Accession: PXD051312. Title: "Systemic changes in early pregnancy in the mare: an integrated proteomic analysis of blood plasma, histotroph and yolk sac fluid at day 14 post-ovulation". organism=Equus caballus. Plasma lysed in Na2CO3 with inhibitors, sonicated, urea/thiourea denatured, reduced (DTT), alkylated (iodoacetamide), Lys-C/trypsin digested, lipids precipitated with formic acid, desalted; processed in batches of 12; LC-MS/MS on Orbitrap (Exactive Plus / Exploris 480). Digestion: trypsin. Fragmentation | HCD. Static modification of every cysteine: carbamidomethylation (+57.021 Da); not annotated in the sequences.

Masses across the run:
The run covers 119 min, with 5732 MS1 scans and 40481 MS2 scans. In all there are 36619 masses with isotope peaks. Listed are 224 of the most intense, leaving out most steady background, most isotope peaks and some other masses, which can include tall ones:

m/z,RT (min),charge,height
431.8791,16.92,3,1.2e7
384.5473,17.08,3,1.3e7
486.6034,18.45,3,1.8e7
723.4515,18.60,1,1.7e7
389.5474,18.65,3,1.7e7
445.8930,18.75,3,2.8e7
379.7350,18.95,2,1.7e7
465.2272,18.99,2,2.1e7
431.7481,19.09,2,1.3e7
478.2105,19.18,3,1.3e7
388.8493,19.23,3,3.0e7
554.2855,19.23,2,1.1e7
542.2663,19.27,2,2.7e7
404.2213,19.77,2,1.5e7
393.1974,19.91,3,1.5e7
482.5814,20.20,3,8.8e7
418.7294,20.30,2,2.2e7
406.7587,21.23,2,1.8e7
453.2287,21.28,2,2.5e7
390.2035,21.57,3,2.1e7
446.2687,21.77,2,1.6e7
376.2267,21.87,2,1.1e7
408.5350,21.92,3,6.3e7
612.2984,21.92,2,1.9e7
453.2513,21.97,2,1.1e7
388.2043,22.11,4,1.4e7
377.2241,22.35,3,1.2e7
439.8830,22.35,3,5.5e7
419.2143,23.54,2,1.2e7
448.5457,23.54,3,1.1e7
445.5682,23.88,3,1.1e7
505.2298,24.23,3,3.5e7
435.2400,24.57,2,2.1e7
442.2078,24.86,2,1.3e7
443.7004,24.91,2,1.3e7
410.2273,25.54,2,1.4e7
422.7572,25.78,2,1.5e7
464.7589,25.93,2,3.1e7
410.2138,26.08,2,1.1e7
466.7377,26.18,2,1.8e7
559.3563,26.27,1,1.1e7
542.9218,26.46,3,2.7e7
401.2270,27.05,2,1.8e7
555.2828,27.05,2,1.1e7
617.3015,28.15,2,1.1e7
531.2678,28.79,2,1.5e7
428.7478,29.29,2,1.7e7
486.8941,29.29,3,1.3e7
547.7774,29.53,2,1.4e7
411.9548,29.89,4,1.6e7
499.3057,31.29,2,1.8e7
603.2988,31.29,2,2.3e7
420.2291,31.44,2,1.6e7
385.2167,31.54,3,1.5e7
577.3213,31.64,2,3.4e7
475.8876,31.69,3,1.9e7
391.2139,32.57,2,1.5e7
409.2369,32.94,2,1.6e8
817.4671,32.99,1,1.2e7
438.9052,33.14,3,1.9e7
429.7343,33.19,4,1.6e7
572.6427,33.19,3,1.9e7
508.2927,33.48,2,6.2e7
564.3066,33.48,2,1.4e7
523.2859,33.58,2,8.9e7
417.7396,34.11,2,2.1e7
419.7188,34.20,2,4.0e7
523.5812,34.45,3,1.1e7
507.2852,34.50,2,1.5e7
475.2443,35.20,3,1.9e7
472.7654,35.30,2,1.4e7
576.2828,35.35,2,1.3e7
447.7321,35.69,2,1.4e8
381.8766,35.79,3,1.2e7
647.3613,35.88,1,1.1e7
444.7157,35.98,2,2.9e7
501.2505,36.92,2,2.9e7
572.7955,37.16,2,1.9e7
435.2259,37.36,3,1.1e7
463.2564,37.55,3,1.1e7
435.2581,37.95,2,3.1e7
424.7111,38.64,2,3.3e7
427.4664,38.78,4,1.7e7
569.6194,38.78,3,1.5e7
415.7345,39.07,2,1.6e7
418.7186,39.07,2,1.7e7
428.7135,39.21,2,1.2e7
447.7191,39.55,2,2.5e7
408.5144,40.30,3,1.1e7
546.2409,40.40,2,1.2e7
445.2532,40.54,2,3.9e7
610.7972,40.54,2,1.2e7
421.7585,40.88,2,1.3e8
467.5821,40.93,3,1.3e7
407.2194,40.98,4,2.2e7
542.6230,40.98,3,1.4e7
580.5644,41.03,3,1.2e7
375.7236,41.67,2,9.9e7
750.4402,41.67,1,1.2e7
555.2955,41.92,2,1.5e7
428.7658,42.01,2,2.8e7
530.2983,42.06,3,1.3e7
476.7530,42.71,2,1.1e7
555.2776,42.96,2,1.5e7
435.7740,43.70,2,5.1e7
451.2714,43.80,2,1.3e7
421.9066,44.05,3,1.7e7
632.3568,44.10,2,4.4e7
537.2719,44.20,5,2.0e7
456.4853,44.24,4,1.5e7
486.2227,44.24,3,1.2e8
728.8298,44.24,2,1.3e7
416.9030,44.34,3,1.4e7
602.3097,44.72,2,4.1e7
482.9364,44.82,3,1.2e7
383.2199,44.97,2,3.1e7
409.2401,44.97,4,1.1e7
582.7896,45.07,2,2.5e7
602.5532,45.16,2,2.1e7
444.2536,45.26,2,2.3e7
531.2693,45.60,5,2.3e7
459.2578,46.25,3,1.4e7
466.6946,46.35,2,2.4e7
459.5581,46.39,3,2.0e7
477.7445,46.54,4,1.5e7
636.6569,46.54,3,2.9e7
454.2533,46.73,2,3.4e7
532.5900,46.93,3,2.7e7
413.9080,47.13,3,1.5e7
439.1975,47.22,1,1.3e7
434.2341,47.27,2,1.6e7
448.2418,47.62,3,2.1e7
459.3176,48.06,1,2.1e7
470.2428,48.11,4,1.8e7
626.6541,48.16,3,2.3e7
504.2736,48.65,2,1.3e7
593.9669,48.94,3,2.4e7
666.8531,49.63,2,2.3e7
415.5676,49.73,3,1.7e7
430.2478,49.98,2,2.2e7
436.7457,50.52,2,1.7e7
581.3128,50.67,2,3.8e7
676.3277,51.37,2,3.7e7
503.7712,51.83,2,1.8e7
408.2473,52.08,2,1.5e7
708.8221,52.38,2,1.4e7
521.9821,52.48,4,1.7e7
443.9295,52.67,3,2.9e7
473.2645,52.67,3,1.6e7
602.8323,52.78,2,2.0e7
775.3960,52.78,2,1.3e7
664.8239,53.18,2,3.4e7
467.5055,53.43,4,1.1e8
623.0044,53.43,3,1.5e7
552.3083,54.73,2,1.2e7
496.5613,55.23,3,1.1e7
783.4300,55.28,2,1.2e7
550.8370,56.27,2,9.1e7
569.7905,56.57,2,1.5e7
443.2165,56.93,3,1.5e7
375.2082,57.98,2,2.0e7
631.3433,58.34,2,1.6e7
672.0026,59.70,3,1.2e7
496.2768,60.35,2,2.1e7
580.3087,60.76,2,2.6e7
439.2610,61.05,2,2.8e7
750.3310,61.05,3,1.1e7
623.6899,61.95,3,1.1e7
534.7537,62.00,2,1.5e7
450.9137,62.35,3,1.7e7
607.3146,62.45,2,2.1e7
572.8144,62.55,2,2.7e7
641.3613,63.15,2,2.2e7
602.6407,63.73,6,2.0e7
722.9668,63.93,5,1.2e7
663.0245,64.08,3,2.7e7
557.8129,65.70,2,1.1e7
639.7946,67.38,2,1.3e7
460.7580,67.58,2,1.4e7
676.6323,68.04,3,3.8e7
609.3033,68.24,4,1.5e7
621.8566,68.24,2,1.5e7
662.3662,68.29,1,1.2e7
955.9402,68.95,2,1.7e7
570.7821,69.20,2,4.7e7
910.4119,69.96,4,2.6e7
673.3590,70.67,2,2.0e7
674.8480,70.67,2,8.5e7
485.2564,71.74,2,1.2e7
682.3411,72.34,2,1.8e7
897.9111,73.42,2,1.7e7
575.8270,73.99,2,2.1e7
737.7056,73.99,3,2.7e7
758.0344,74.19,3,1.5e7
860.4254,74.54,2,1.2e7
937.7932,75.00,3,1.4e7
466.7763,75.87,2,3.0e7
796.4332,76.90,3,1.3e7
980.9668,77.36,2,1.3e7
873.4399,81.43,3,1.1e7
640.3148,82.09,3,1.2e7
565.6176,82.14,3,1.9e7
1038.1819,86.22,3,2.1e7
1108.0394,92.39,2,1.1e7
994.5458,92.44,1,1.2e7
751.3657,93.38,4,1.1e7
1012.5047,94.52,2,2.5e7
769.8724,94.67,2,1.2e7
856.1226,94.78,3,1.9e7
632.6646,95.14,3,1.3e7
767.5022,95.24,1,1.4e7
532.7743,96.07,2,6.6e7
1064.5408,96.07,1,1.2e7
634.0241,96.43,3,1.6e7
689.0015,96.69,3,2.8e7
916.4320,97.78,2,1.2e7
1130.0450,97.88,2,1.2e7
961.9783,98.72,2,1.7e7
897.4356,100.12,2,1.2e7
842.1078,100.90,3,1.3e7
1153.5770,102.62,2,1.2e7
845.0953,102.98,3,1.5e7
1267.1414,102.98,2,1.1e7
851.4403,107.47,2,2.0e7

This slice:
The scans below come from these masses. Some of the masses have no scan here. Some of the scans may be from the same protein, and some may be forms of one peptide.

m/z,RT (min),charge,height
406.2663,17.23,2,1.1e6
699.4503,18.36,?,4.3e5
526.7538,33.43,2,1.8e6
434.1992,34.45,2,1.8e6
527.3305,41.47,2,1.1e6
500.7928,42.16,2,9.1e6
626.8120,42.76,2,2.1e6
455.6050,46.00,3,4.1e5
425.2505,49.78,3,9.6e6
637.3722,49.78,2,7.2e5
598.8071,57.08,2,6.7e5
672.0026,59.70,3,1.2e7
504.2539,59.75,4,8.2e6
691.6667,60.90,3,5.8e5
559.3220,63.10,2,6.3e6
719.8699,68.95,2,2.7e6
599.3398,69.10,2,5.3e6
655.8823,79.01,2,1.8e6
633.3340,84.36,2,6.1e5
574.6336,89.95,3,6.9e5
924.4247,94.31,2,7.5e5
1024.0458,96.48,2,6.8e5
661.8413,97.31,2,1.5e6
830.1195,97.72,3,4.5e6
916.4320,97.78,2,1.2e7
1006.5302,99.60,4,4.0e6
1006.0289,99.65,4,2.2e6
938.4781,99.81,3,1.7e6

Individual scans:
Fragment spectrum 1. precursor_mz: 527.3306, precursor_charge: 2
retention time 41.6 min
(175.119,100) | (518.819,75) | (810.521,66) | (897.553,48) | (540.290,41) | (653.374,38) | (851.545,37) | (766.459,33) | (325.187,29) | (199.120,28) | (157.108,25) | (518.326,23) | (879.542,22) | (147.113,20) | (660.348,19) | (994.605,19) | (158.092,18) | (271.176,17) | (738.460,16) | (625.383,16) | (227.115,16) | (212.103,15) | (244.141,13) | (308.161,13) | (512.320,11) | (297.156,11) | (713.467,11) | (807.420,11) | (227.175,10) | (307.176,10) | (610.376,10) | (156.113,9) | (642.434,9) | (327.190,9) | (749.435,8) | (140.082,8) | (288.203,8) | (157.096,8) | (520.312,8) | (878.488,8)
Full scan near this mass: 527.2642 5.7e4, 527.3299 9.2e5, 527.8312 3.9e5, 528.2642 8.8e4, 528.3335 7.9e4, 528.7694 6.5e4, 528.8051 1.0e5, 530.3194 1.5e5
Annotated peaks: 175.119 y1, 518.819 precursor-17^2+, 810.521 y7, 897.553 y8, 540.290 b5, 653.374 b6, 851.545 a8, 766.459 b7, 157.108 y1-18, 518.326 precursor-18^2+, 879.542 b8, 158.092 y1-17, 271.176 y2-17, 738.460 a7, 227.115 b2-17, 244.141 b2, 297.156 internal PAQ, 713.467 y6, 227.175 internal IL, 642.434 y5, 327.190 b6^2+, 749.435 b7-17, 288.203 y2
Peptide call: RSPAQILLR (almost certain)
From: Aldo-keto reductase family 1 member A1 (AKR1A1, K9K2L1)

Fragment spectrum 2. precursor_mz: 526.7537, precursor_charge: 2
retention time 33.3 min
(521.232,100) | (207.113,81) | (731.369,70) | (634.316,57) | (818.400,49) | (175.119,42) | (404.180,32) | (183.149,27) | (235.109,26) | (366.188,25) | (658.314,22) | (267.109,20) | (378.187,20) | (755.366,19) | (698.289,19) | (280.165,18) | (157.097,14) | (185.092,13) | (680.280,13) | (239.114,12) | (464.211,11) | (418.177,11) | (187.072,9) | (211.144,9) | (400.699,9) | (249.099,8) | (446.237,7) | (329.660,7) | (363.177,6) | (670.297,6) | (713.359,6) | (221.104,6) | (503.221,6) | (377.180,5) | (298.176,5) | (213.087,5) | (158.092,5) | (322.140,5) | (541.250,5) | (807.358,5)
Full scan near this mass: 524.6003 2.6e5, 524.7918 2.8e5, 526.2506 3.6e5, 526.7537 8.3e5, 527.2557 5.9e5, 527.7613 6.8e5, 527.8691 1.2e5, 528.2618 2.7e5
Annotated peaks: 521.232 y5, 207.113 a2, 731.369 y7, 634.316 y6, 818.400 y8, 175.119 y1, 183.149 internal PL-28, 235.109 b2, 366.188 y7^2+, 658.314 b7-18, 280.165 internal SPL-18, 157.097 internal SP-28, 185.092 internal SP, 464.211 y4, 211.144 internal PL, 400.699 y8-18^2+, 713.359 y7-18, 503.221 y5-18, 377.180 y3, 298.176 internal SPL, 158.092 y1-17, 322.140 b3
Peptide call: AYSPLGSSDR (almost certain)
From: Aldo-keto reductase family 1 member A1 (AKR1A1, K9K2L1)

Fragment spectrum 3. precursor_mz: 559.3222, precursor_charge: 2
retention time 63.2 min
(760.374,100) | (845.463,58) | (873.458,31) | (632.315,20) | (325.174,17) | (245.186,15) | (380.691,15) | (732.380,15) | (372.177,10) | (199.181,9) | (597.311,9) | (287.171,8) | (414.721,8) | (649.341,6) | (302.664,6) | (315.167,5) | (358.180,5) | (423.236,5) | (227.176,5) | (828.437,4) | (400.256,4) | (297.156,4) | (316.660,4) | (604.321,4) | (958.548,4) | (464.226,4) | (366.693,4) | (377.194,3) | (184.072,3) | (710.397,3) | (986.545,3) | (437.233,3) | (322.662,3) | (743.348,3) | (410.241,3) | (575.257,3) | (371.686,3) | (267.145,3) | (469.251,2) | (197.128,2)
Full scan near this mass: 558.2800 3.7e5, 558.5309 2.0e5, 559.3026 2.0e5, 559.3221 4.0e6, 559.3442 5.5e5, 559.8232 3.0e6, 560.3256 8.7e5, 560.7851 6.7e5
Annotated peaks: 760.374 b7, 845.463 a8, 873.458 b8, 632.315 b6, 245.186 y2, 380.691 b7^2+, 732.380 a7, 372.177 b7-17^2+, 227.176 y2-18, 297.156 internal PAQ, 316.660 b6^2+, 604.321 a6, 958.548 a9, 464.226 b4, 377.194 b3, 986.545 b9, 437.233 b8^2+, 743.348 b7-17, 410.241 internal PAQI, 371.686 b7-18^2+
Peptide call: YGRSPAQILL (almost certain)
From: Aldo-keto reductase family 1 member A1 (AKR1A1, K9K2L1)

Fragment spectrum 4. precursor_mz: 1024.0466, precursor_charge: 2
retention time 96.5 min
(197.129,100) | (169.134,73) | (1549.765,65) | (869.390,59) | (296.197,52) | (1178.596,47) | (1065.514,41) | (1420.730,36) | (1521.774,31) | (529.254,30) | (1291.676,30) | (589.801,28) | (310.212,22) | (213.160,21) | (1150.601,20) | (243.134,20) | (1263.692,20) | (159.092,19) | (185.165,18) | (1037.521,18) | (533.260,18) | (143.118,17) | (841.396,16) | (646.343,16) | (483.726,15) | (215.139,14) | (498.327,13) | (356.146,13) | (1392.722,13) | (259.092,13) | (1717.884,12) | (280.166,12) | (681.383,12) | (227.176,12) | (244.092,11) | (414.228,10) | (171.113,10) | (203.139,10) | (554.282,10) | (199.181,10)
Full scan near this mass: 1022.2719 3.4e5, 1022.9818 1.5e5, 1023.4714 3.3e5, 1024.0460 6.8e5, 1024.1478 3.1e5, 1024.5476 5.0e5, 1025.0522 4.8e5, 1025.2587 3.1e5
Annotated peaks: 197.129 internal PV, 169.134 internal PV-28, 1549.765 b13, 869.390 b7, 296.197 internal PVV, 1178.596 b10, 1065.514 b9, 1420.730 b12, 1521.774 a13, 529.254 b4, 1291.676 b11, 589.801 b10^2+, 310.212 internal PVL, 213.160 internal VL, 1150.601 a10, 243.134 internal LE, 1263.692 a11, 159.092 immonium W, 185.165 internal VL-28, 1037.521 a9, 533.260 b9^2+, 841.396 a7, 646.343 b11^2+, 215.139 internal LE-28, 498.327 y5, 356.146 internal EEP, 1392.722 a12, 259.092 internal EE, 681.383 internal PVLLEE, 227.176 internal LL, 244.092 internal NE, 414.228 b3, 203.139 y2, 199.181 internal LL-28
Peptide call: AWRDPNEPVLLEEPVVLA (almost certain)
From: Aldo-keto reductase family 1 member A1 (AKR1A1, K9K2L1)

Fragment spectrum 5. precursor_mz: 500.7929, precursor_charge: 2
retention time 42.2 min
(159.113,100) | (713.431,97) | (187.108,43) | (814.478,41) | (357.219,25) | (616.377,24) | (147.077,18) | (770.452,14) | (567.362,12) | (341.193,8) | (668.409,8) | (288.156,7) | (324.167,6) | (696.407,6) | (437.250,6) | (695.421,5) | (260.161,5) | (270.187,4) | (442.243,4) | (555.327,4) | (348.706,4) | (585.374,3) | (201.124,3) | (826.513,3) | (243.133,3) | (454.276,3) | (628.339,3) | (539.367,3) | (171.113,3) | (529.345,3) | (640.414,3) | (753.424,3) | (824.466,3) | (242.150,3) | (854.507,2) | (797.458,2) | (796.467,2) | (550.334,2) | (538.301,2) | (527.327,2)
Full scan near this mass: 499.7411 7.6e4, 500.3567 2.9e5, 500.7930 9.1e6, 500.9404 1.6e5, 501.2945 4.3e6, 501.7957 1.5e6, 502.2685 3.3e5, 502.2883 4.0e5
Annotated peaks: 159.113 a2, 713.431 y6, 187.108 b2, 814.478 y7, 357.219 y6^2+, 616.377 y5, 147.077 y1, 567.362 internal PSRIL, 341.193 internal PSR, 288.156 b3, 696.407 y6-17, 695.421 y6-18, 260.161 y2, 442.243 internal TPSR, 348.706 y6-17^2+, 201.124 internal VT, 826.513 a8, 243.133 y2-17, 454.276 internal PSRI, 628.339 b6, 529.345 y4, 242.150 y2-18, 854.507 b8, 797.458 y7-17, 796.467 y7-18
Peptide call: SVTPSRILQ (almost certain)
From: Aldo-keto reductase family 1 member A1 (AKR1A1, K9K2L1)

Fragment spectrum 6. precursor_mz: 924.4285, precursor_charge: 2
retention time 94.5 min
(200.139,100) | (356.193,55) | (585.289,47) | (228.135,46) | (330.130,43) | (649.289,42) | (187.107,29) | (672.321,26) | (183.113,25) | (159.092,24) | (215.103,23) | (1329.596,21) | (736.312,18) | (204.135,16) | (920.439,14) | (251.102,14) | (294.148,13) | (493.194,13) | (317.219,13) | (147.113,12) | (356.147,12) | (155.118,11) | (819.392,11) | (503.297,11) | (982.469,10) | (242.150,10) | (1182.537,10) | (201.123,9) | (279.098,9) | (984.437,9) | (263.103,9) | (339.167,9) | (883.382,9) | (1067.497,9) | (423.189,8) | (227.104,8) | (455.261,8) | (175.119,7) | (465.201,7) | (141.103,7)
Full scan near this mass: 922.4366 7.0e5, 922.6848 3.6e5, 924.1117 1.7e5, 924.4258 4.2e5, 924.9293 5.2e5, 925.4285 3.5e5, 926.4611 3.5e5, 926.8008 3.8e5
Annotated peaks: 200.139 a2, 356.193 b3, 585.289 y5-64, 228.135 b2, 649.289 y5, 672.321 y6-64, 1329.596 y11-64, 736.312 y6, 920.439 y8-64, 294.148 y2, 147.113 y1, 356.147 internal PEE, 819.392 y7-64, 242.150 internal IQ, 1182.537 b10-17, 984.437 y8, 263.103 internal FD, 339.167 b3-17, 883.382 y7, 1067.497 y9-64, 423.189 y3, 227.104 internal PE, 455.261 b4
Peptide call: NIQVFDFTFSPEEM[Oxidation]K (almost certain)
From: Aldo-keto reductase family 1 member A1 (AKR1A1, K9K2L1)

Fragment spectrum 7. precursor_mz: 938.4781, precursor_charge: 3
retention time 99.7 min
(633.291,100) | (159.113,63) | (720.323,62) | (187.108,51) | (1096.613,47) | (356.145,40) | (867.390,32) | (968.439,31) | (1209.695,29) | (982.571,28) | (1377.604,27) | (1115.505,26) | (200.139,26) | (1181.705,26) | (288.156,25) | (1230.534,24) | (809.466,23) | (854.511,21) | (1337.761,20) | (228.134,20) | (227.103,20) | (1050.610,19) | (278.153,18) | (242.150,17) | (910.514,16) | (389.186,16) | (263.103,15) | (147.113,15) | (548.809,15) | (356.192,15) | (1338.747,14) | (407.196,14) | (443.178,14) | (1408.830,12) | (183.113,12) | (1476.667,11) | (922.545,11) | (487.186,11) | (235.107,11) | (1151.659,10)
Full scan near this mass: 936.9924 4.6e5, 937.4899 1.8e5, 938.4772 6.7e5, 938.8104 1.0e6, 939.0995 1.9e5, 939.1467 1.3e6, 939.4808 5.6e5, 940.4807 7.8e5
Compared with scan 5, the neutral mass is about 1812.84 Da heavier. Recurring here: that scan's b2, b3 and b8.
Annotated peaks: 633.291 y5, 159.113 a2, 720.323 y6, 187.108 b2, 1096.613 b10, 356.145 internal PEE, 867.390 y7, 968.439 y8, 1209.695 b11, 982.571 b9, 1377.604 y11, 1115.505 y9, 200.139 internal NI-28, 1181.705 a11, 288.156 b3, 1230.534 y10, 854.511 b8, 1337.761 b12, 228.134 internal NI, 227.103 internal PE, 278.153 y2, 242.150 internal LQ, 389.186 y3-18, 263.103 internal FD, 147.113 y1, 548.809 b10^2+, 356.192 internal LQN, 407.196 y3, 443.178 internal SPEE, 1476.667 y12, 487.186 internal PEEM, 235.107 internal FS
Peptide call: SVTPSRILQNIQVFDFTFSPEEMK (almost certain)
From: Aldo-keto reductase family 1 member A1 (AKR1A1, K9K2L1)

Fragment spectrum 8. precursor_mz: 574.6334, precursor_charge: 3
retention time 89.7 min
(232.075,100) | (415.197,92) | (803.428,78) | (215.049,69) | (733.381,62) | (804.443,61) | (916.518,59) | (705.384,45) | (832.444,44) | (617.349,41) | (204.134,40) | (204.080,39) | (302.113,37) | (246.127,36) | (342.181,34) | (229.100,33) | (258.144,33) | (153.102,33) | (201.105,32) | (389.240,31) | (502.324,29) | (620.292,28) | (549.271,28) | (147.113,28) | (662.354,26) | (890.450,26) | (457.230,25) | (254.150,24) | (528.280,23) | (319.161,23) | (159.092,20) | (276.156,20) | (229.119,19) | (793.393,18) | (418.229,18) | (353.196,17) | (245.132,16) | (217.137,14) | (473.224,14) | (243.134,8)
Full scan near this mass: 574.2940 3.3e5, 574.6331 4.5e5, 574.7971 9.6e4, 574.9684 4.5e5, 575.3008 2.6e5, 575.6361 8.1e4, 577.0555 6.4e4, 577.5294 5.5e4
Annotated peaks: 733.381 b5, 705.384 a5, 832.444 b6, 204.134 y2, 201.105 y4-17^2+, 620.292 b4, 549.271 y5, 147.113 y1, 662.354 y6, 890.450 y8, 457.230 b3, 319.161 y3, 159.092 immonium W, 229.119 b3^2+, 793.393 y7, 418.229 y4, 473.224 internal PMLM
Peptide call: NWRYIVPMLMVDGK (almost certain)
From: Aldo-keto reductase family 1 member A1 (AKR1A1, K9K2L1)

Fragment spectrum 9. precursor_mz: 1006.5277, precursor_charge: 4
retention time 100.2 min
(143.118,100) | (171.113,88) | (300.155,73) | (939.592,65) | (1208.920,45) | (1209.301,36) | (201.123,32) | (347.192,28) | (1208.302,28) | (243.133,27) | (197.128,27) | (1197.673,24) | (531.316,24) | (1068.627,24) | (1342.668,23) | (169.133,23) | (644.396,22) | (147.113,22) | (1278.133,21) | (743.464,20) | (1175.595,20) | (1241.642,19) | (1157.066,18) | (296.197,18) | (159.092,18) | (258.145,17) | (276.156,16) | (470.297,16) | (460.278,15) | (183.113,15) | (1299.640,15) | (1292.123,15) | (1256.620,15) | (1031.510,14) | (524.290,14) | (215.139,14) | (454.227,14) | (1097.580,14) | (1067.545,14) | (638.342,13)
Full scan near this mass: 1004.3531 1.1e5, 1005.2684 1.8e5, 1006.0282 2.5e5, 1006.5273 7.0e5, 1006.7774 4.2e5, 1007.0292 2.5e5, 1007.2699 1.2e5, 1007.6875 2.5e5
Annotated peaks: 143.118 a2, 171.113 b2, 300.155 b3, 939.592 y9, 201.123 internal VT, 347.192 y3, 1208.302 y33^3+, 243.133 internal LE, 197.128 internal PV, 1197.673 y11, 531.316 y5, 1068.627 y10, 169.133 internal PV-28, 644.396 y6, 147.113 y1, 743.464 y7, 1175.595 b12, 296.197 internal PVV, 159.092 immonium W, 258.145 y2-18, 276.156 y2, 470.297 y9^2+, 460.278 y4, 183.113 internal VT-18, 1299.640 b24^2+, 1031.510 b19^2+, 215.139 internal LE-28
Peptide call: GLEVTAYSPLGSSDRAWRDPNEPVLLEEPVVLALAEK as its M+2 isotope (more likely than not); alternatively GLEVTAYSPLGSSDRAWRDPN[Deamidated]EPVLLEEPVVLALAEK as its M+1 isotope (less likely)
From: Aldo-keto reductase family 1 member A1 (AKR1A1, K9K2L1)

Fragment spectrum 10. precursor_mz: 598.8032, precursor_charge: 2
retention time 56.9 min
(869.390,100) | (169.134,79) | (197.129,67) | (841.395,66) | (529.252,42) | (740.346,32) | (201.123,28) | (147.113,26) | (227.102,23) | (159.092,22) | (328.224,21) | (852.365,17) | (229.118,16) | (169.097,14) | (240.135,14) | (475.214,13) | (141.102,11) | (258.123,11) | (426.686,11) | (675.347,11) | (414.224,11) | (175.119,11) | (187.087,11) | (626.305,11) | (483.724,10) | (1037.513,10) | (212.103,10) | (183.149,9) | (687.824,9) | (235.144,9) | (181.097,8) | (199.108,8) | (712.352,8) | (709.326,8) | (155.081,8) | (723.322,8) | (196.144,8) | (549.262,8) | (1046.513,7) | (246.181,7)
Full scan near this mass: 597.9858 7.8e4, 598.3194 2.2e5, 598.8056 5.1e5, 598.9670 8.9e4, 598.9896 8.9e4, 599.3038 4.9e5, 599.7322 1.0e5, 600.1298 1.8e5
Compared with scan 4, this peptide measures about 850.49 Da lighter. Shared peaks include scan 4's b3, b4 and b7.
Annotated peaks: 869.390 b7, 841.395 a7, 529.252 b4, 740.346 b6, 159.092 immonium W, 328.224 y3, 852.365 b7-17, 475.214 b8-17^2+, 258.123 b2, 426.686 b7-17^2+, 414.224 b3, 626.305 b5, 483.724 b8^2+, 712.352 a6, 723.322 b6-17
Peptide call: AWRDPNEPVL (highly likely)
From: Aldo-keto reductase family 1 member A1 (AKR1A1, K9K2L1)

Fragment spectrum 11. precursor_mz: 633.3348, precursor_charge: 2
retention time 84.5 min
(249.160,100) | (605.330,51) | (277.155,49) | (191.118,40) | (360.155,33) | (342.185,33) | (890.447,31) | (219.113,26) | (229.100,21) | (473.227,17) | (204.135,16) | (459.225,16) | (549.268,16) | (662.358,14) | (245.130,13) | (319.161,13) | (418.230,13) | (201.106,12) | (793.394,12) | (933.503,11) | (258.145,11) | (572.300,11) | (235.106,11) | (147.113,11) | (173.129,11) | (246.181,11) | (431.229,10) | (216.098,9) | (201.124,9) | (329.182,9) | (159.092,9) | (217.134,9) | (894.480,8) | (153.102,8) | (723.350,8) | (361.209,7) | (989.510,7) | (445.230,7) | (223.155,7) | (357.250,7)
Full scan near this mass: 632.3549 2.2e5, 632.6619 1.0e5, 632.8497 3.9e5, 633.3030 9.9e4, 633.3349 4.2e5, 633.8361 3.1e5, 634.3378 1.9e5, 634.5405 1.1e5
Compared with scan 8, this peptide measures about 456.22 Da lighter. The peaks in common include scan 8's y1, y2, y3, y4, y5, y6, y7 and y8. Moved by the same mass: scan 8's b5 to 277.155 (b2 here).
Annotated peaks: 249.160 a2, 277.155 b2, 342.185 internal PML, 890.447 y8, 473.227 internal PMLM, 204.135 y2, 459.225 internal LMVD, 549.268 y5, 662.358 y6, 319.161 y3, 418.230 y4, 793.394 y7, 147.113 y1, 989.510 y9
Peptide call: YIVPMLMVDGK (almost certain)
From: Aldo-keto reductase family 1 member A1 (AKR1A1, K9K2L1)

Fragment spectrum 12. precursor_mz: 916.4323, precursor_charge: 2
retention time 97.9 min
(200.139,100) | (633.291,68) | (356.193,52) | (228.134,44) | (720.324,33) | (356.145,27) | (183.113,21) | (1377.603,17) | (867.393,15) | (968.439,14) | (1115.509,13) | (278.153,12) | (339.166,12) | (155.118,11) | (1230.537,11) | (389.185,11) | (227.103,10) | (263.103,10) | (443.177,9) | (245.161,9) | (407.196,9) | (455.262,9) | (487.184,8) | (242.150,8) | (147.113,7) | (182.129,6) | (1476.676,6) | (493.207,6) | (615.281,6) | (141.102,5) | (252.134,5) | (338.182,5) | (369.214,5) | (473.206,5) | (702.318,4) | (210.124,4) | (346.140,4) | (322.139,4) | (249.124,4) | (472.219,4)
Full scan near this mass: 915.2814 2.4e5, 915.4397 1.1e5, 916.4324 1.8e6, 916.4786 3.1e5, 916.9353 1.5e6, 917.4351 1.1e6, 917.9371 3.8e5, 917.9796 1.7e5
Compared with scan 6, this peptide measures about 15.99 Da lighter. Shared peaks include that scan's b2, b3, b4 and y1. Moved by the same mass: scan 6's y2 to 278.153, y3 to 407.196, y5 to 633.291, y6 to 720.324, y7 to 867.393.
Annotated peaks: 200.139 a2, 633.291 y5, 356.193 b3, 228.134 b2, 720.324 y6, 356.145 internal PEE, 1377.603 y11, 867.393 y7, 968.439 y8, 1115.509 y9, 278.153 y2, 339.166 b3-17, 1230.537 y10, 389.185 y3-18, 227.103 internal PE, 263.103 internal FD, 443.177 internal SPEE, 407.196 y3, 455.262 b4, 487.184 internal PEEM, 242.150 internal IQ, 147.113 y1, 1476.676 y12, 615.281 y5-18, 338.182 b3-18, 702.318 y6-18, 210.124 b2-18, 249.124 internal FT
Peptide call: NIQVFDFTFSPEEMK (almost certain)
From: Aldo-keto reductase family 1 member A1 (AKR1A1, K9K2L1)

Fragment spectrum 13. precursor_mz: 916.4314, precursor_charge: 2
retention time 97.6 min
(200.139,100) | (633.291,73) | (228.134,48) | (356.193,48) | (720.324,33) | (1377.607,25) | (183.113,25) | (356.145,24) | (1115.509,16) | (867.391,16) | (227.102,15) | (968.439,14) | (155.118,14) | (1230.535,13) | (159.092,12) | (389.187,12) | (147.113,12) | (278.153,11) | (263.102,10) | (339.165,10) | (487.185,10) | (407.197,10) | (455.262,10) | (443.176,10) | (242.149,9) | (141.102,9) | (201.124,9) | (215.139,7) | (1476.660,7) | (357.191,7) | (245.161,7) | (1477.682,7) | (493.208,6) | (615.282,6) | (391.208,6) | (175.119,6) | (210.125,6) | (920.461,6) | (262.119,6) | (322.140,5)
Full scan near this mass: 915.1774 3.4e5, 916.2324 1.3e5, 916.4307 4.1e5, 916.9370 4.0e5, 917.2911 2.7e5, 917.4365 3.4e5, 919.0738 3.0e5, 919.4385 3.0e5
Same precursor as scan 12 and at about the same time. Recurring here: that scan's y5, y6, y7, y8, y9, y10, y11 and y12.
Annotated peaks: 200.139 a2, 633.291 y5, 228.134 b2, 356.193 b3, 720.324 y6, 1377.607 y11, 356.145 internal PEE, 1115.509 y9, 867.391 y7, 227.102 internal PE, 968.439 y8, 1230.535 y10, 389.187 y3-18, 147.113 y1, 278.153 y2, 263.102 internal FD, 339.165 b3-17, 487.185 internal PEEM, 407.197 y3, 455.262 b4, 443.176 internal SPEE, 242.149 internal IQ, 1476.660 y12, 615.282 y5-18, 210.125 b2-18
Peptide call: NIQVFDFTFSPEEMK (almost certain)
From: Aldo-keto reductase family 1 member A1 (AKR1A1, K9K2L1)

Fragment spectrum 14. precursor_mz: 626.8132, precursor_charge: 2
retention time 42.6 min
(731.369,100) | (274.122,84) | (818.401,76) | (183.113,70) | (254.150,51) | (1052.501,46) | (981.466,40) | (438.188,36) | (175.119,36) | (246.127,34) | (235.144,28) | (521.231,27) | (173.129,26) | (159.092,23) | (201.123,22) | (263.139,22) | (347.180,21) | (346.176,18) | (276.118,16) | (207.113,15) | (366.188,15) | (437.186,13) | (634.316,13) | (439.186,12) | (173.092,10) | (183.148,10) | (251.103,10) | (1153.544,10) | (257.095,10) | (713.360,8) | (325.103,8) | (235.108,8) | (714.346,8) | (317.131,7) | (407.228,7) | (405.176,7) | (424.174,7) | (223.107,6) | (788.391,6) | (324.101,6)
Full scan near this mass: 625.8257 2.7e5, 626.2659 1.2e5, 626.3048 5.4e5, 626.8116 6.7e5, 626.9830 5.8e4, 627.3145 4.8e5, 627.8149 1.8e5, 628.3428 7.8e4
Against scan 2, the neutral mass is about 200.12 Da heavier. The peaks in common include scan 2's y1, y5, y6, y7, y7^2+ and y8.
Annotated peaks: 731.369 y7, 818.401 y8, 183.113 b2-18, 254.150 b3-18, 1052.501 y10, 981.466 y9, 175.119 y1, 521.231 y5, 173.129 a2, 201.123 b2, 207.113 internal AY-28, 366.188 y7^2+, 634.316 y6, 173.092 internal TA, 251.103 internal YS, 1153.544 y11, 713.360 y7-18, 235.108 internal AY, 714.346 y7-17, 223.107 internal YS-28
Peptide call: VTAYSPLGSSDR (almost certain)
From: Aldo-keto reductase family 1 member A1 (AKR1A1, K9K2L1)

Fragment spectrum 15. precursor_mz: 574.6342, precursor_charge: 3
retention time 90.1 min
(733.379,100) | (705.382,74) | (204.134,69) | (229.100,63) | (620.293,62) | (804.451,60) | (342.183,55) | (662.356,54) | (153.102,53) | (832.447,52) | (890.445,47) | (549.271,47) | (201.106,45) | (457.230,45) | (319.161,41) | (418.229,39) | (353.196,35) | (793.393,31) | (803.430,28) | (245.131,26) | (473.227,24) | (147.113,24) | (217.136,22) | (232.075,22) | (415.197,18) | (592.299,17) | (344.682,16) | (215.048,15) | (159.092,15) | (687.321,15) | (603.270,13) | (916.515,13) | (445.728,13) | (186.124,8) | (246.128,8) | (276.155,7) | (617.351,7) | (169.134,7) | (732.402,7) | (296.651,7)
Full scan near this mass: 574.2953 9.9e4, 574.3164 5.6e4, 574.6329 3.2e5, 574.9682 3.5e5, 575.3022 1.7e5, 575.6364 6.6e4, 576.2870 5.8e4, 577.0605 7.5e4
Same precursor as scan 8 and at about the same time. The peaks in common include that scan's y1, y2, y3, y4, y5, y6, y7 and y8.
Annotated peaks: 733.379 b5, 705.382 a5, 204.134 y2, 229.100 internal PM, 620.293 b4, 804.451 a6, 342.183 internal PML, 662.356 y6, 832.447 b6, 890.445 y8, 549.271 y5, 201.106 y4-17^2+, 457.230 b3, 319.161 y3, 418.229 y4, 793.393 y7, 245.131 internal ML, 473.227 internal PMLM, 147.113 y1, 217.136 internal ML-28, 592.299 a4, 159.092 immonium W, 687.321 internal PMLMVD, 603.270 b4-17, 445.728 y8^2+, 186.124 y2-18
Peptide call: NWRYIVPMLMVDGK (almost certain)
From: Aldo-keto reductase family 1 member A1 (AKR1A1, K9K2L1)

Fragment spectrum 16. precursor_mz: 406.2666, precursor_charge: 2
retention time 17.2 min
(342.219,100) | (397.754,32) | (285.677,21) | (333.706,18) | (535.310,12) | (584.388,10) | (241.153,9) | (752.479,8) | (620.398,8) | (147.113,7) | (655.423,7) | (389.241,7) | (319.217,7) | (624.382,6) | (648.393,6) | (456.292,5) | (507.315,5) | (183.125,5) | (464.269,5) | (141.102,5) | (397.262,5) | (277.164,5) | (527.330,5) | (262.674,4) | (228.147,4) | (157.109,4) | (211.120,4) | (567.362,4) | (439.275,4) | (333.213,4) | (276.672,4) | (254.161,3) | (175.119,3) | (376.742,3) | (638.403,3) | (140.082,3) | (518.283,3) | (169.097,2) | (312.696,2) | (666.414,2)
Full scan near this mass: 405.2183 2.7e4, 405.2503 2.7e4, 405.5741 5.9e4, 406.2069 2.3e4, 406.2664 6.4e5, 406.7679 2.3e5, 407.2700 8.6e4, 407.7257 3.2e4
Annotated peaks: 397.754 precursor-17^2+, 535.310 b5-17, 584.388 y5, 241.153 b4^2+, 147.113 y1, 655.423 y6, 648.393 b6-17, 464.269 b4-17, 397.262 precursor-18^2+, 228.147 b2, 211.120 b2-17, 567.362 y5-17, 333.213 b6^2+, 276.672 b5^2+, 638.403 y6-17
Peptide call: RAPRALK (almost certain)
From: Large ribosomal subunit protein eL31 (RPL31, F6YC23)

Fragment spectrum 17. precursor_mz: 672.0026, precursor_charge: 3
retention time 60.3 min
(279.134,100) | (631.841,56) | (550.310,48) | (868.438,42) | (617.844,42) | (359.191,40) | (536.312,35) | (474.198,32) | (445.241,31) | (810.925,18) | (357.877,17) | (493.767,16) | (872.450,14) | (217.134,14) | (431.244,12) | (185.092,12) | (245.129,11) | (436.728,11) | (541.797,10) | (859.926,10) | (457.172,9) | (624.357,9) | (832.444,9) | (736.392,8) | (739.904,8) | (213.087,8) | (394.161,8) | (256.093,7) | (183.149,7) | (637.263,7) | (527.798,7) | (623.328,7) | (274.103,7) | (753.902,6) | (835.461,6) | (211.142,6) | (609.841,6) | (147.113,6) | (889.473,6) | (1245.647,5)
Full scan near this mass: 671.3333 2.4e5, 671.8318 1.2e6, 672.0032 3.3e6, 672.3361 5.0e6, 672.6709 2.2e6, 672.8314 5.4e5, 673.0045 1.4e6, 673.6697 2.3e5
Annotated peaks: 279.134 y2, 631.841 b11^2+, 550.310 b10^2+, 868.438 b15^2+, 474.198 internal PFND, 445.241 b8^2+, 810.925 b14^2+, 493.767 b9^2+, 872.450 b8-17, 217.134 internal PF-28, 185.092 internal DP-28, 245.129 internal PF, 436.728 b8-17^2+, 541.797 b10-17^2+, 859.926 b15-17^2+, 624.357 b5, 213.087 internal DP, 394.161 y3, 183.149 internal PL-28, 637.263 y5-18, 623.328 b11-17^2+, 753.902 b13^2+, 211.142 internal PL, 889.473 b8, 1245.647 b11-17
Peptide call: RVPRDAGHPLYPFNDPY (almost certain)
From: Aldo-keto reductase family 1 member A1 (AKR1A1, K9K2L1)

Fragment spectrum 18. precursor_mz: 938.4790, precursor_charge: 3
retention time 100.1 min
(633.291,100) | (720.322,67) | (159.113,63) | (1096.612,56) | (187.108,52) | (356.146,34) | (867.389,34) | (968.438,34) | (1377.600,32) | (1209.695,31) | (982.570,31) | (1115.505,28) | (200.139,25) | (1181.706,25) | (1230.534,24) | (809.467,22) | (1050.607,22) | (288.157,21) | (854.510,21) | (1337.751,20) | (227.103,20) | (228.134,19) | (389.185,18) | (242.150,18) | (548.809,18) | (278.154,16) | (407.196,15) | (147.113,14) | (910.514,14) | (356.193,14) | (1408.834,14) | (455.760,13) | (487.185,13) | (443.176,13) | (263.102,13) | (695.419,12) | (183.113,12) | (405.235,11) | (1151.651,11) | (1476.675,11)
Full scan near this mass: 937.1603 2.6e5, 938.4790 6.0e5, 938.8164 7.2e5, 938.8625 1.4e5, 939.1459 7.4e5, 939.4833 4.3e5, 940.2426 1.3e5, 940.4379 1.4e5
Same precursor as scan 7 and at about the same time. Recurring here: that scan's y5, y6, y7, y8, y9, y10, y11 and y12.
Annotated peaks: 633.291 y5, 720.322 y6, 159.113 a2, 1096.612 b10, 187.108 b2, 356.146 internal PEE, 867.389 y7, 968.438 y8, 1377.600 y11, 1209.695 b11, 982.570 b9, 1115.505 y9, 200.139 internal NI-28, 1181.706 a11, 1230.534 y10, 288.157 b3, 854.510 b8, 1337.751 b12, 227.103 internal PE, 228.134 internal NI, 389.185 y3-18, 242.150 internal LQ, 548.809 b10^2+, 278.154 y2, 407.196 y3, 147.113 y1, 356.193 internal LQN, 487.185 internal PEEM, 443.176 internal SPEE, 263.102 internal FD, 695.419 internal PSRILQ, 1476.675 y12
Peptide call: SVTPSRILQNIQVFDFTFSPEEMK (almost certain)
From: Aldo-keto reductase family 1 member A1 (AKR1A1, K9K2L1)

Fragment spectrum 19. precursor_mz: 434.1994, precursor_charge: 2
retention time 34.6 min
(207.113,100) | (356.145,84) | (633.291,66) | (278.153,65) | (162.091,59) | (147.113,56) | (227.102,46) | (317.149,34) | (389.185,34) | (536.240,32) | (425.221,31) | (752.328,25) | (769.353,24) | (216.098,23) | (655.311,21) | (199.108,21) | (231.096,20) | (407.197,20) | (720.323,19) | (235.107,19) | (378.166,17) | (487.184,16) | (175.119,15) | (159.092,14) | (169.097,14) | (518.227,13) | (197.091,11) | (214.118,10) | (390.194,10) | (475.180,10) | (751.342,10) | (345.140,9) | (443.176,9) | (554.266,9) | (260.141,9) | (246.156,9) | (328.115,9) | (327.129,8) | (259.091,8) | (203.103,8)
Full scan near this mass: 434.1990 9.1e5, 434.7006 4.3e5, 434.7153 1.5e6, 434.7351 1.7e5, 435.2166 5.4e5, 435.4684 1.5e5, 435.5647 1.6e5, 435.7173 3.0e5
Relative to scan 13, this peptide measures about 964.46 Da lighter. Shared peaks include scan 13's y1, y2, y3, y5 and y6.
Annotated peaks: 207.113 a2, 356.145 internal PEE, 633.291 y5, 278.153 y2, 147.113 y1, 227.102 internal PE, 317.149 y5^2+, 389.185 y3-18, 536.240 y4, 199.108 internal PE-28, 231.096 internal EE-28, 407.197 y3, 720.323 y6, 235.107 b2, 487.184 internal PEEM, 518.227 y4-18, 443.176 internal SPEE, 260.141 y2-18, 259.091 internal EE
Peptide call: FSPEEMK (almost certain)
From: Aldo-keto reductase family 1 member A1 (AKR1A1, K9K2L1)

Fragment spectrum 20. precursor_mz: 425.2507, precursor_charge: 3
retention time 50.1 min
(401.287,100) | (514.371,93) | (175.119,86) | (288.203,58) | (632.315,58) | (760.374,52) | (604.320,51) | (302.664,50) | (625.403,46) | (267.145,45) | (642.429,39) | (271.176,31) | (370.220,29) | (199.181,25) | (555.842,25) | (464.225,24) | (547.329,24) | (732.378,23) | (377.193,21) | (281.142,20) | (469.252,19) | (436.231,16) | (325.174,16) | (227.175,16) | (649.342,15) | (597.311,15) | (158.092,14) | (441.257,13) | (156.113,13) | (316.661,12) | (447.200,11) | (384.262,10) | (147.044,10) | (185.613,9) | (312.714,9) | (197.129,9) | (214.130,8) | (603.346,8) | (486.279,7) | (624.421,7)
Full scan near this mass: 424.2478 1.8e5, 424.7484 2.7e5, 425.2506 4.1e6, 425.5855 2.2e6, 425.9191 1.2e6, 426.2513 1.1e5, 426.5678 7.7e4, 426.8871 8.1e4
Compared with scan 3, the neutral mass is about 156.10 Da heavier. Shared peaks include that scan's b3, b4, b6, b6^2+ and b7. Moved by the same mass: that scan's y2 to 401.287 (y3 here).
Annotated peaks: 401.287 y3, 514.371 y4, 175.119 y1, 288.203 y2, 632.315 b6, 760.374 b7, 604.320 a6, 625.403 y5-17, 642.429 y5, 271.176 y2-17, 199.181 internal IL-28, 555.842 y10^2+, 464.225 b4, 547.329 y10-17^2+, 732.378 a7, 377.193 b3, 281.142 b5^2+, 436.231 a4, 227.175 internal IL, 158.092 y1-17, 316.661 b6^2+, 447.200 b4-17, 384.262 y3-17, 214.130 internal GR
Peptide call: YGRSPAQILLR (almost certain)
From: Aldo-keto reductase family 1 member A1 (AKR1A1, K9K2L1)

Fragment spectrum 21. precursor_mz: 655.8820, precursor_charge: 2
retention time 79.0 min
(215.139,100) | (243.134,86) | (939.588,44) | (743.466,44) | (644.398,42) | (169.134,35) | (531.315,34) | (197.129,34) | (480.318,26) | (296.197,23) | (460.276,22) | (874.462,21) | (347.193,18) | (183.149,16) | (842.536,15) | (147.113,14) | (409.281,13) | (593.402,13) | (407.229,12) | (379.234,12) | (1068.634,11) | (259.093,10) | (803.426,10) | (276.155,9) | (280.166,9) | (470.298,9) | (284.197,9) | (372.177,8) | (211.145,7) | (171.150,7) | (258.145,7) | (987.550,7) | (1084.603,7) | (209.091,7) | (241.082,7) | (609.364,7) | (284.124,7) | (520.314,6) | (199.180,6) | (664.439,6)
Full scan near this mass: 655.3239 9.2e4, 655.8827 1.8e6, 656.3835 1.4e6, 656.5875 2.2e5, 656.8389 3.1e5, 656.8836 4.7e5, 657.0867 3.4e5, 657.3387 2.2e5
Annotated peaks: 215.139 a2, 243.134 b2, 939.588 y9, 743.466 y7, 644.398 y6, 169.134 internal PV-28, 531.315 y5, 197.129 internal PV, 480.318 internal PVVLA, 296.197 internal PVV, 460.276 y4, 347.193 y3, 842.536 y8, 147.113 y1, 409.281 internal PVVL, 593.402 internal PVVLAL, 1068.634 y10, 259.093 internal EE, 276.155 y2, 470.298 y9^2+, 284.197 internal VLA, 372.177 b3, 258.145 y2-18, 241.082 internal EE-18
Peptide call: LEEPVVLALAEK (almost certain)
From: Aldo-keto reductase family 1 member A1 (AKR1A1, K9K2L1)

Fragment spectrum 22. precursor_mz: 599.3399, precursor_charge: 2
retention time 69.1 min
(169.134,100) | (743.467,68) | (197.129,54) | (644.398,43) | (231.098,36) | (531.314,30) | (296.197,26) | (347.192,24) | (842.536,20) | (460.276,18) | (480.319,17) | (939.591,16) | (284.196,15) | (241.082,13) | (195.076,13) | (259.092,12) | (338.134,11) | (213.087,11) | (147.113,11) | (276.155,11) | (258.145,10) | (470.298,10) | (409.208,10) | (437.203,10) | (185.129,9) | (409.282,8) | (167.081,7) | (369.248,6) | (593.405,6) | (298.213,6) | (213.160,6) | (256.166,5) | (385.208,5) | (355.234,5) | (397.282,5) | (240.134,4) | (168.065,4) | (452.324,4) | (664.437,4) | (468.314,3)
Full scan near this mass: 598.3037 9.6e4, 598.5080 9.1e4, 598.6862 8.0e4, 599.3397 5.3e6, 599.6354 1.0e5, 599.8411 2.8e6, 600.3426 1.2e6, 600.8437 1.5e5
Compared with scan 21, this peptide measures about 113.08 Da lighter. Shared peaks include scan 21's y3, y4, y5, y6, y7, y8, y9 and y9^2+. Shifted by that mass: that scan's b3 to 259.092 (b2 here).
Annotated peaks: 169.134 internal PV-28, 743.467 y7, 197.129 internal PV, 644.398 y6, 231.098 a2, 531.314 y5, 296.197 internal PVV, 347.192 y3, 842.536 y8, 460.276 y4, 480.319 internal PVVLA, 939.591 y9, 284.196 internal VLA, 241.082 b2-18, 259.092 b2, 338.134 b3-18, 147.113 y1, 276.155 y2, 258.145 y2-18, 470.298 y9^2+, 437.203 b4-18, 185.129 internal LA, 409.282 internal PVVL, 369.248 internal LALA, 593.405 internal PVVLAL, 298.213 internal LAL, 213.160 internal VL, 256.166 internal ALA, 385.208 internal ALAE, 397.282 internal VLAL
Peptide call: EEPVVLALAEK (almost certain)
From: Aldo-keto reductase family 1 member A1 (AKR1A1, K9K2L1)

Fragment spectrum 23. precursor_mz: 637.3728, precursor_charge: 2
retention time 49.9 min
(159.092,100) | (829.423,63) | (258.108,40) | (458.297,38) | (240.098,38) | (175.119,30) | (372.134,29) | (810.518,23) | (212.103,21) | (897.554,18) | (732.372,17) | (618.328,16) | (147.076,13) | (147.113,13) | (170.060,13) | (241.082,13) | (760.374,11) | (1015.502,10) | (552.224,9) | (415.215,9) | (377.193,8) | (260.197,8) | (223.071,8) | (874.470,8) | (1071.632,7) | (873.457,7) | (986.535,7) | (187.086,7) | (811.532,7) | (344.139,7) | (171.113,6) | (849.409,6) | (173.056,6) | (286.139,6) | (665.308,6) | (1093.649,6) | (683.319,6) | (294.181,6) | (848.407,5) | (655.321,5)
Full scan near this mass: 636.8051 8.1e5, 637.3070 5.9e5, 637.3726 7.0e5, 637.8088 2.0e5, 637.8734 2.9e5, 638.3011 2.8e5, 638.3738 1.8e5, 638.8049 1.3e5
The same neutral mass as scan 20, at another charge and at about the same time. Shared peaks include that scan's b3, b7 and y1.
Annotated peaks: 175.119 y1, 810.518 y7, 897.554 y8, 760.374 b7, 377.193 b3, 873.457 b8, 986.535 b9, 1093.649 y10-17
Peptide call: YGRSPAQILLR (almost certain)
From: Aldo-keto reductase family 1 member A1 (AKR1A1, K9K2L1)
Probable co-eluting peptide: EQWPNCPTIK (2+, m/z 636.81): 147.113 y1, 258.108 b2, 260.197 y2, 458.297 y4, 618.328 y5, 732.372 y6, 829.423 y7, 1015.502 y8

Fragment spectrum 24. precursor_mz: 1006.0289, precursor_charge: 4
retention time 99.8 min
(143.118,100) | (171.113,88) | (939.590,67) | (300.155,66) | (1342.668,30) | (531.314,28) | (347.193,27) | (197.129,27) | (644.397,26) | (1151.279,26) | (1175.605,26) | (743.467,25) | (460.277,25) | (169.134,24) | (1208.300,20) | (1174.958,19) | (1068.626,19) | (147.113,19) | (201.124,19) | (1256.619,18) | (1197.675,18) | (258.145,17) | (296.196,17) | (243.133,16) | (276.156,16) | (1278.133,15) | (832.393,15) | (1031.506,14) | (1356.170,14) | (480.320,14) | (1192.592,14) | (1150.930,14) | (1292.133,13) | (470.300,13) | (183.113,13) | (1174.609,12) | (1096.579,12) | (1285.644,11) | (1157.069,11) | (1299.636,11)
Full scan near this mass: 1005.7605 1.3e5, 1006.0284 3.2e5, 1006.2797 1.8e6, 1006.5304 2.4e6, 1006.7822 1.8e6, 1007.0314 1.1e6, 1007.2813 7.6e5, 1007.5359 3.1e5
Against scan 21, the neutral mass is about 2710.34 Da heavier. Recurring here: that scan's y3, y4, y5, y6, y7, y9, y9^2+ and y10.
Annotated peaks: 143.118 a2, 171.113 b2, 939.590 y9, 300.155 b3, 531.314 y5, 347.193 y3, 197.129 internal PV, 644.397 y6, 1175.605 b12, 743.467 y7, 460.277 y4, 169.134 internal PV-28, 1208.300 y33^3+, 1068.626 y10, 147.113 y1, 201.124 internal VT, 1197.675 y11, 258.145 y2-18, 296.196 internal PVV, 243.133 internal LE, 276.156 y2, 1031.506 b19^2+, 1356.170 b25^2+, 480.320 internal PVVLA, 1150.930 y31^3+, 470.300 y9^2+, 183.113 internal VT-18, 1174.609 y32^3+, 1096.579 y30^3+, 1299.636 b24^2+
Peptide call: GLEVTAYSPLGSSDRAWRDPNEPVLLEEPVVLALAEK (almost certain)
From: Aldo-keto reductase family 1 member A1 (AKR1A1, K9K2L1)

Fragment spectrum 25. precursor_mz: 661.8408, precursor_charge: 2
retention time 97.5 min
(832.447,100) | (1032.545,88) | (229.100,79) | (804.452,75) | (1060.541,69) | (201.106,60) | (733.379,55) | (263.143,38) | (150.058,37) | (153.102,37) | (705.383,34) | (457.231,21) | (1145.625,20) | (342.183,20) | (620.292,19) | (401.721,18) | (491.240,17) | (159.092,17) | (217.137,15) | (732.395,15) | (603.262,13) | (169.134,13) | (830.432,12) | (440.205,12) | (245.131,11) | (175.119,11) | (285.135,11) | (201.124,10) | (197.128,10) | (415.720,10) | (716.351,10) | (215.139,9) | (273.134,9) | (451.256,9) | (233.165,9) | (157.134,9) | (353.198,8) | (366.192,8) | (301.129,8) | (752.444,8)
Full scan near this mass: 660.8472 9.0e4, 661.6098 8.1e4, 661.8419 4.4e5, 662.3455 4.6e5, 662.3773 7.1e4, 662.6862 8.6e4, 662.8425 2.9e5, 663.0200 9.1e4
Compared with scan 8, this peptide measures about 399.21 Da lighter. Recurring here: scan 8's b3, b4, b5 and b6. Moved by the same mass: scan 8's y5 to 150.058 (y1 here), y6 to 263.143 (y2 here), y8 to 491.240 (y4 here).
Annotated peaks: 832.447 b6, 1032.545 a8, 229.100 internal PM, 804.452 a6, 1060.541 b8, 201.106 internal PM-28, 733.379 b5, 263.143 y2, 150.058 y1, 705.383 a5, 457.231 b3, 342.183 internal PML, 620.292 b4, 491.240 y4, 159.092 immonium W, 603.262 b4-17, 169.134 internal VP-28, 440.205 b3-17, 245.131 y2-18, 197.128 internal VP, 716.351 b5-17, 273.134 a2, 301.129 b2
Peptide call: NWRYIVPMLM (almost certain)
From: Aldo-keto reductase family 1 member A1 (AKR1A1, K9K2L1)

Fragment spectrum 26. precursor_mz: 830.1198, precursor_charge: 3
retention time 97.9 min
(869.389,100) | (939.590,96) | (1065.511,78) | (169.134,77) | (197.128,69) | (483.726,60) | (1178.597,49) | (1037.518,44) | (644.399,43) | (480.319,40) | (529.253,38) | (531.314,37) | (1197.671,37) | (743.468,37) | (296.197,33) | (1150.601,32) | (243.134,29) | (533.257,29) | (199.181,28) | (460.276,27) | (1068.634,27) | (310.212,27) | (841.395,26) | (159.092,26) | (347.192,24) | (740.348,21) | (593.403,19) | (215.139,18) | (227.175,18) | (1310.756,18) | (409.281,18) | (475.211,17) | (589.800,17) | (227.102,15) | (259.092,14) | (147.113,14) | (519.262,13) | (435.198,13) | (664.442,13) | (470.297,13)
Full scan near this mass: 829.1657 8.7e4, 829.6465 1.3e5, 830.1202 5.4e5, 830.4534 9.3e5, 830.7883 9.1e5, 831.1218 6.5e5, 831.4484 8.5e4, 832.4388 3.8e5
Against scan 4, the neutral mass is about 441.26 Da heavier. Shared peaks include scan 4's b4, b7, b9, b9^2+, b10 and b10^2+. Shifted by that mass: scan 4's y2 to 644.399 (y6 here), y5 to 939.590 (y9 here).
Annotated peaks: 869.389 b7, 939.590 y9, 1065.511 b9, 169.134 internal PV-28, 197.128 internal PV, 483.726 b8^2+, 1178.597 b10, 1037.518 a9, 644.399 y6, 480.319 internal PVVLA, 529.253 b4, 531.314 y5, 1197.671 y11, 743.468 y7, 296.197 internal PVV, 1150.601 a10, 243.134 internal LE, 533.257 b9^2+, 199.181 internal LL-28, 460.276 y4, 1068.634 y10, 310.212 internal PVL, 841.395 a7, 159.092 immonium W, 347.192 y3, 740.348 b6, 593.403 internal PVVLAL, 215.139 internal LE-28, 227.175 internal LL, 1310.756 y12, 409.281 internal PVVL, 475.211 b8-17^2+, 589.800 b10^2+, 227.102 internal EP, 259.092 internal EE, 147.113 y1, 435.198 b7^2+, 470.297 y9^2+
Peptide call: AWRDPNEPVLLEEPVVLALAEK (almost certain)
From: Aldo-keto reductase family 1 member A1 (AKR1A1, K9K2L1)

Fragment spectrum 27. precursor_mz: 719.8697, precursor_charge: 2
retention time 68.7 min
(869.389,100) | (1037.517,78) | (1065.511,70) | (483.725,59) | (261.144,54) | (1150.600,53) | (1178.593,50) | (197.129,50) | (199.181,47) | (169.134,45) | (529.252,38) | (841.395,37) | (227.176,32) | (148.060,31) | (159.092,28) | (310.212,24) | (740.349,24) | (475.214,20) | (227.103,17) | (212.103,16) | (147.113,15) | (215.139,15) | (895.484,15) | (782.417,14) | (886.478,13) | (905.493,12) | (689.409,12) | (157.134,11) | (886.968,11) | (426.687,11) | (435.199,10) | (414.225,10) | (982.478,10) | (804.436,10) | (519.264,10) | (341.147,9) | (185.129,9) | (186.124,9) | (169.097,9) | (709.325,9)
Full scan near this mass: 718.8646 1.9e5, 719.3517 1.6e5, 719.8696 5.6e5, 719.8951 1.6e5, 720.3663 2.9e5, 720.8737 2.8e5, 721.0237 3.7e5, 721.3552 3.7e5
Relative to scan 10, the neutral mass is about 242.13 Da heavier. Recurring here: scan 10's b3, b4, b6, b7 and b8^2+.
Annotated peaks: 869.389 b7, 1037.517 a9, 1065.511 b9, 483.725 b8^2+, 261.144 y2, 1150.600 a10, 1178.593 b10, 197.129 internal PV, 199.181 internal LL-28, 169.134 internal PV-28, 529.252 b4, 841.395 a7, 227.176 internal LL, 148.060 y1, 159.092 immonium W, 310.212 internal PVL, 740.349 b6, 475.214 b8-17^2+, 227.103 internal EP, 212.103 internal PN, 426.687 b7-17^2+, 435.199 b7^2+, 414.225 b3, 341.147 internal PNE
Peptide call: AWRDPNEPVLLE (almost certain)
From: Aldo-keto reductase family 1 member A1 (AKR1A1, K9K2L1)

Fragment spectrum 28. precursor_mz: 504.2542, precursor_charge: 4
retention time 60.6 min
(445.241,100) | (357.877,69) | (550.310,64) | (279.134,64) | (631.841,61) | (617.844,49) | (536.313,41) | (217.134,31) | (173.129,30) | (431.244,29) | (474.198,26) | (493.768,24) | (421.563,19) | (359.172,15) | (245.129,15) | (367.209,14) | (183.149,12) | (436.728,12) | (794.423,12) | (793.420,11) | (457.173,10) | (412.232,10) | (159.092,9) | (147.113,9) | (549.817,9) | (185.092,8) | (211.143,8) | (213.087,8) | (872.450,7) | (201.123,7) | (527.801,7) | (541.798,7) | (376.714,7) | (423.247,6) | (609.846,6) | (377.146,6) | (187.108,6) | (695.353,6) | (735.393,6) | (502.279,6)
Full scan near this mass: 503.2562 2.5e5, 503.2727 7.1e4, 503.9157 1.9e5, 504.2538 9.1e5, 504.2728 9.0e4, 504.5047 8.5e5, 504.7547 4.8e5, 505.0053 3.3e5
Same neutral mass as scan 17, in a different charge state and at about the same time. Recurring here: that scan's b8^2+, b9^2+, b10^2+, b11^2+ and y2.
Annotated peaks: 445.241 b8^2+, 550.310 b10^2+, 279.134 y2, 631.841 b11^2+, 217.134 internal PF-28, 474.198 internal PFND, 493.768 b9^2+, 421.563 b11^3+, 359.172 internal PFN, 245.129 internal PF, 367.209 b10^3+, 183.149 internal PL-28, 436.728 b8-17^2+, 185.092 internal DP-28, 211.143 internal PL, 213.087 internal DP, 872.450 b8-17, 541.798 b10-17^2+, 376.714 b7^2+, 377.146 internal FND, 735.393 b7-17
Peptide call: RVPRDAGHPLYPFNDPY (highly likely)
From: Aldo-keto reductase family 1 member A1 (AKR1A1, K9K2L1)

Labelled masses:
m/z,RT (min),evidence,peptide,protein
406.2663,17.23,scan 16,RAPRALK,RPL31
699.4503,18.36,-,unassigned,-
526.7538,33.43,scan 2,AYSPLGSSDR,AKR1A1
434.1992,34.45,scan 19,FSPEEMK,AKR1A1
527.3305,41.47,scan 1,RSPAQILLR,AKR1A1
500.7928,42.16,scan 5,SVTPSRILQ,AKR1A1
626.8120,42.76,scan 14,VTAYSPLGSSDR,AKR1A1
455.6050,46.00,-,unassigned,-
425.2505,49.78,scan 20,YGRSPAQILLR,AKR1A1
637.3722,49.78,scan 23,YGRSPAQILLR,AKR1A1
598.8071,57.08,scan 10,AWRDPNEPVL,AKR1A1
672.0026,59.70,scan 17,RVPRDAGHPLYPFNDPY,AKR1A1
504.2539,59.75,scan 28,RVPRDAGHPLYPFNDPY,AKR1A1
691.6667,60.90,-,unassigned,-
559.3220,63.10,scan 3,YGRSPAQILL,AKR1A1
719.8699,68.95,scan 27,AWRDPNEPVLLE,AKR1A1
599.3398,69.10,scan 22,EEPVVLALAEK,AKR1A1
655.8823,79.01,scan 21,LEEPVVLALAEK,AKR1A1
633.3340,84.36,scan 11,YIVPMLMVDGK,AKR1A1
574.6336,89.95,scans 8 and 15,NWRYIVPMLMVDGK,AKR1A1
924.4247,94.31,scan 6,NIQVFDFTFSPEEM[Oxidation]K,AKR1A1
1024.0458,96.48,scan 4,AWRDPNEPVLLEEPVVLA,AKR1A1
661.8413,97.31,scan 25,NWRYIVPMLM,AKR1A1
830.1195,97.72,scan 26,AWRDPNEPVLLEEPVVLALAEK,AKR1A1
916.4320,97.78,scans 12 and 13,NIQVFDFTFSPEEMK,AKR1A1
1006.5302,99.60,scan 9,GLEVTAYSPLGSSDRAWRDPNEPVLLEEPVVLALAEK as its M+2 isotope (uncertain),AKR1A1
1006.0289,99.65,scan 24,GLEVTAYSPLGSSDRAWRDPNEPVLLEEPVVLALAEK,AKR1A1
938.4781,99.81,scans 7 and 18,SVTPSRILQNIQVFDFTFSPEEMK,AKR1A1

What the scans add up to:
- Scans 1, 2, 3, 4, 5, 6, 7, 8, 9, 10, 11, 12, 13, 14, 15, 17, 18, 19, 20, 21, 22, 23, 24, 25, 26, 27 and 28: 20 peptides of Aldo-keto reductase family 1 member A1 (AKR1A1, K9K2L1). These scans cover residues 203-250, 263-286 and 294-324 of its 324 residues.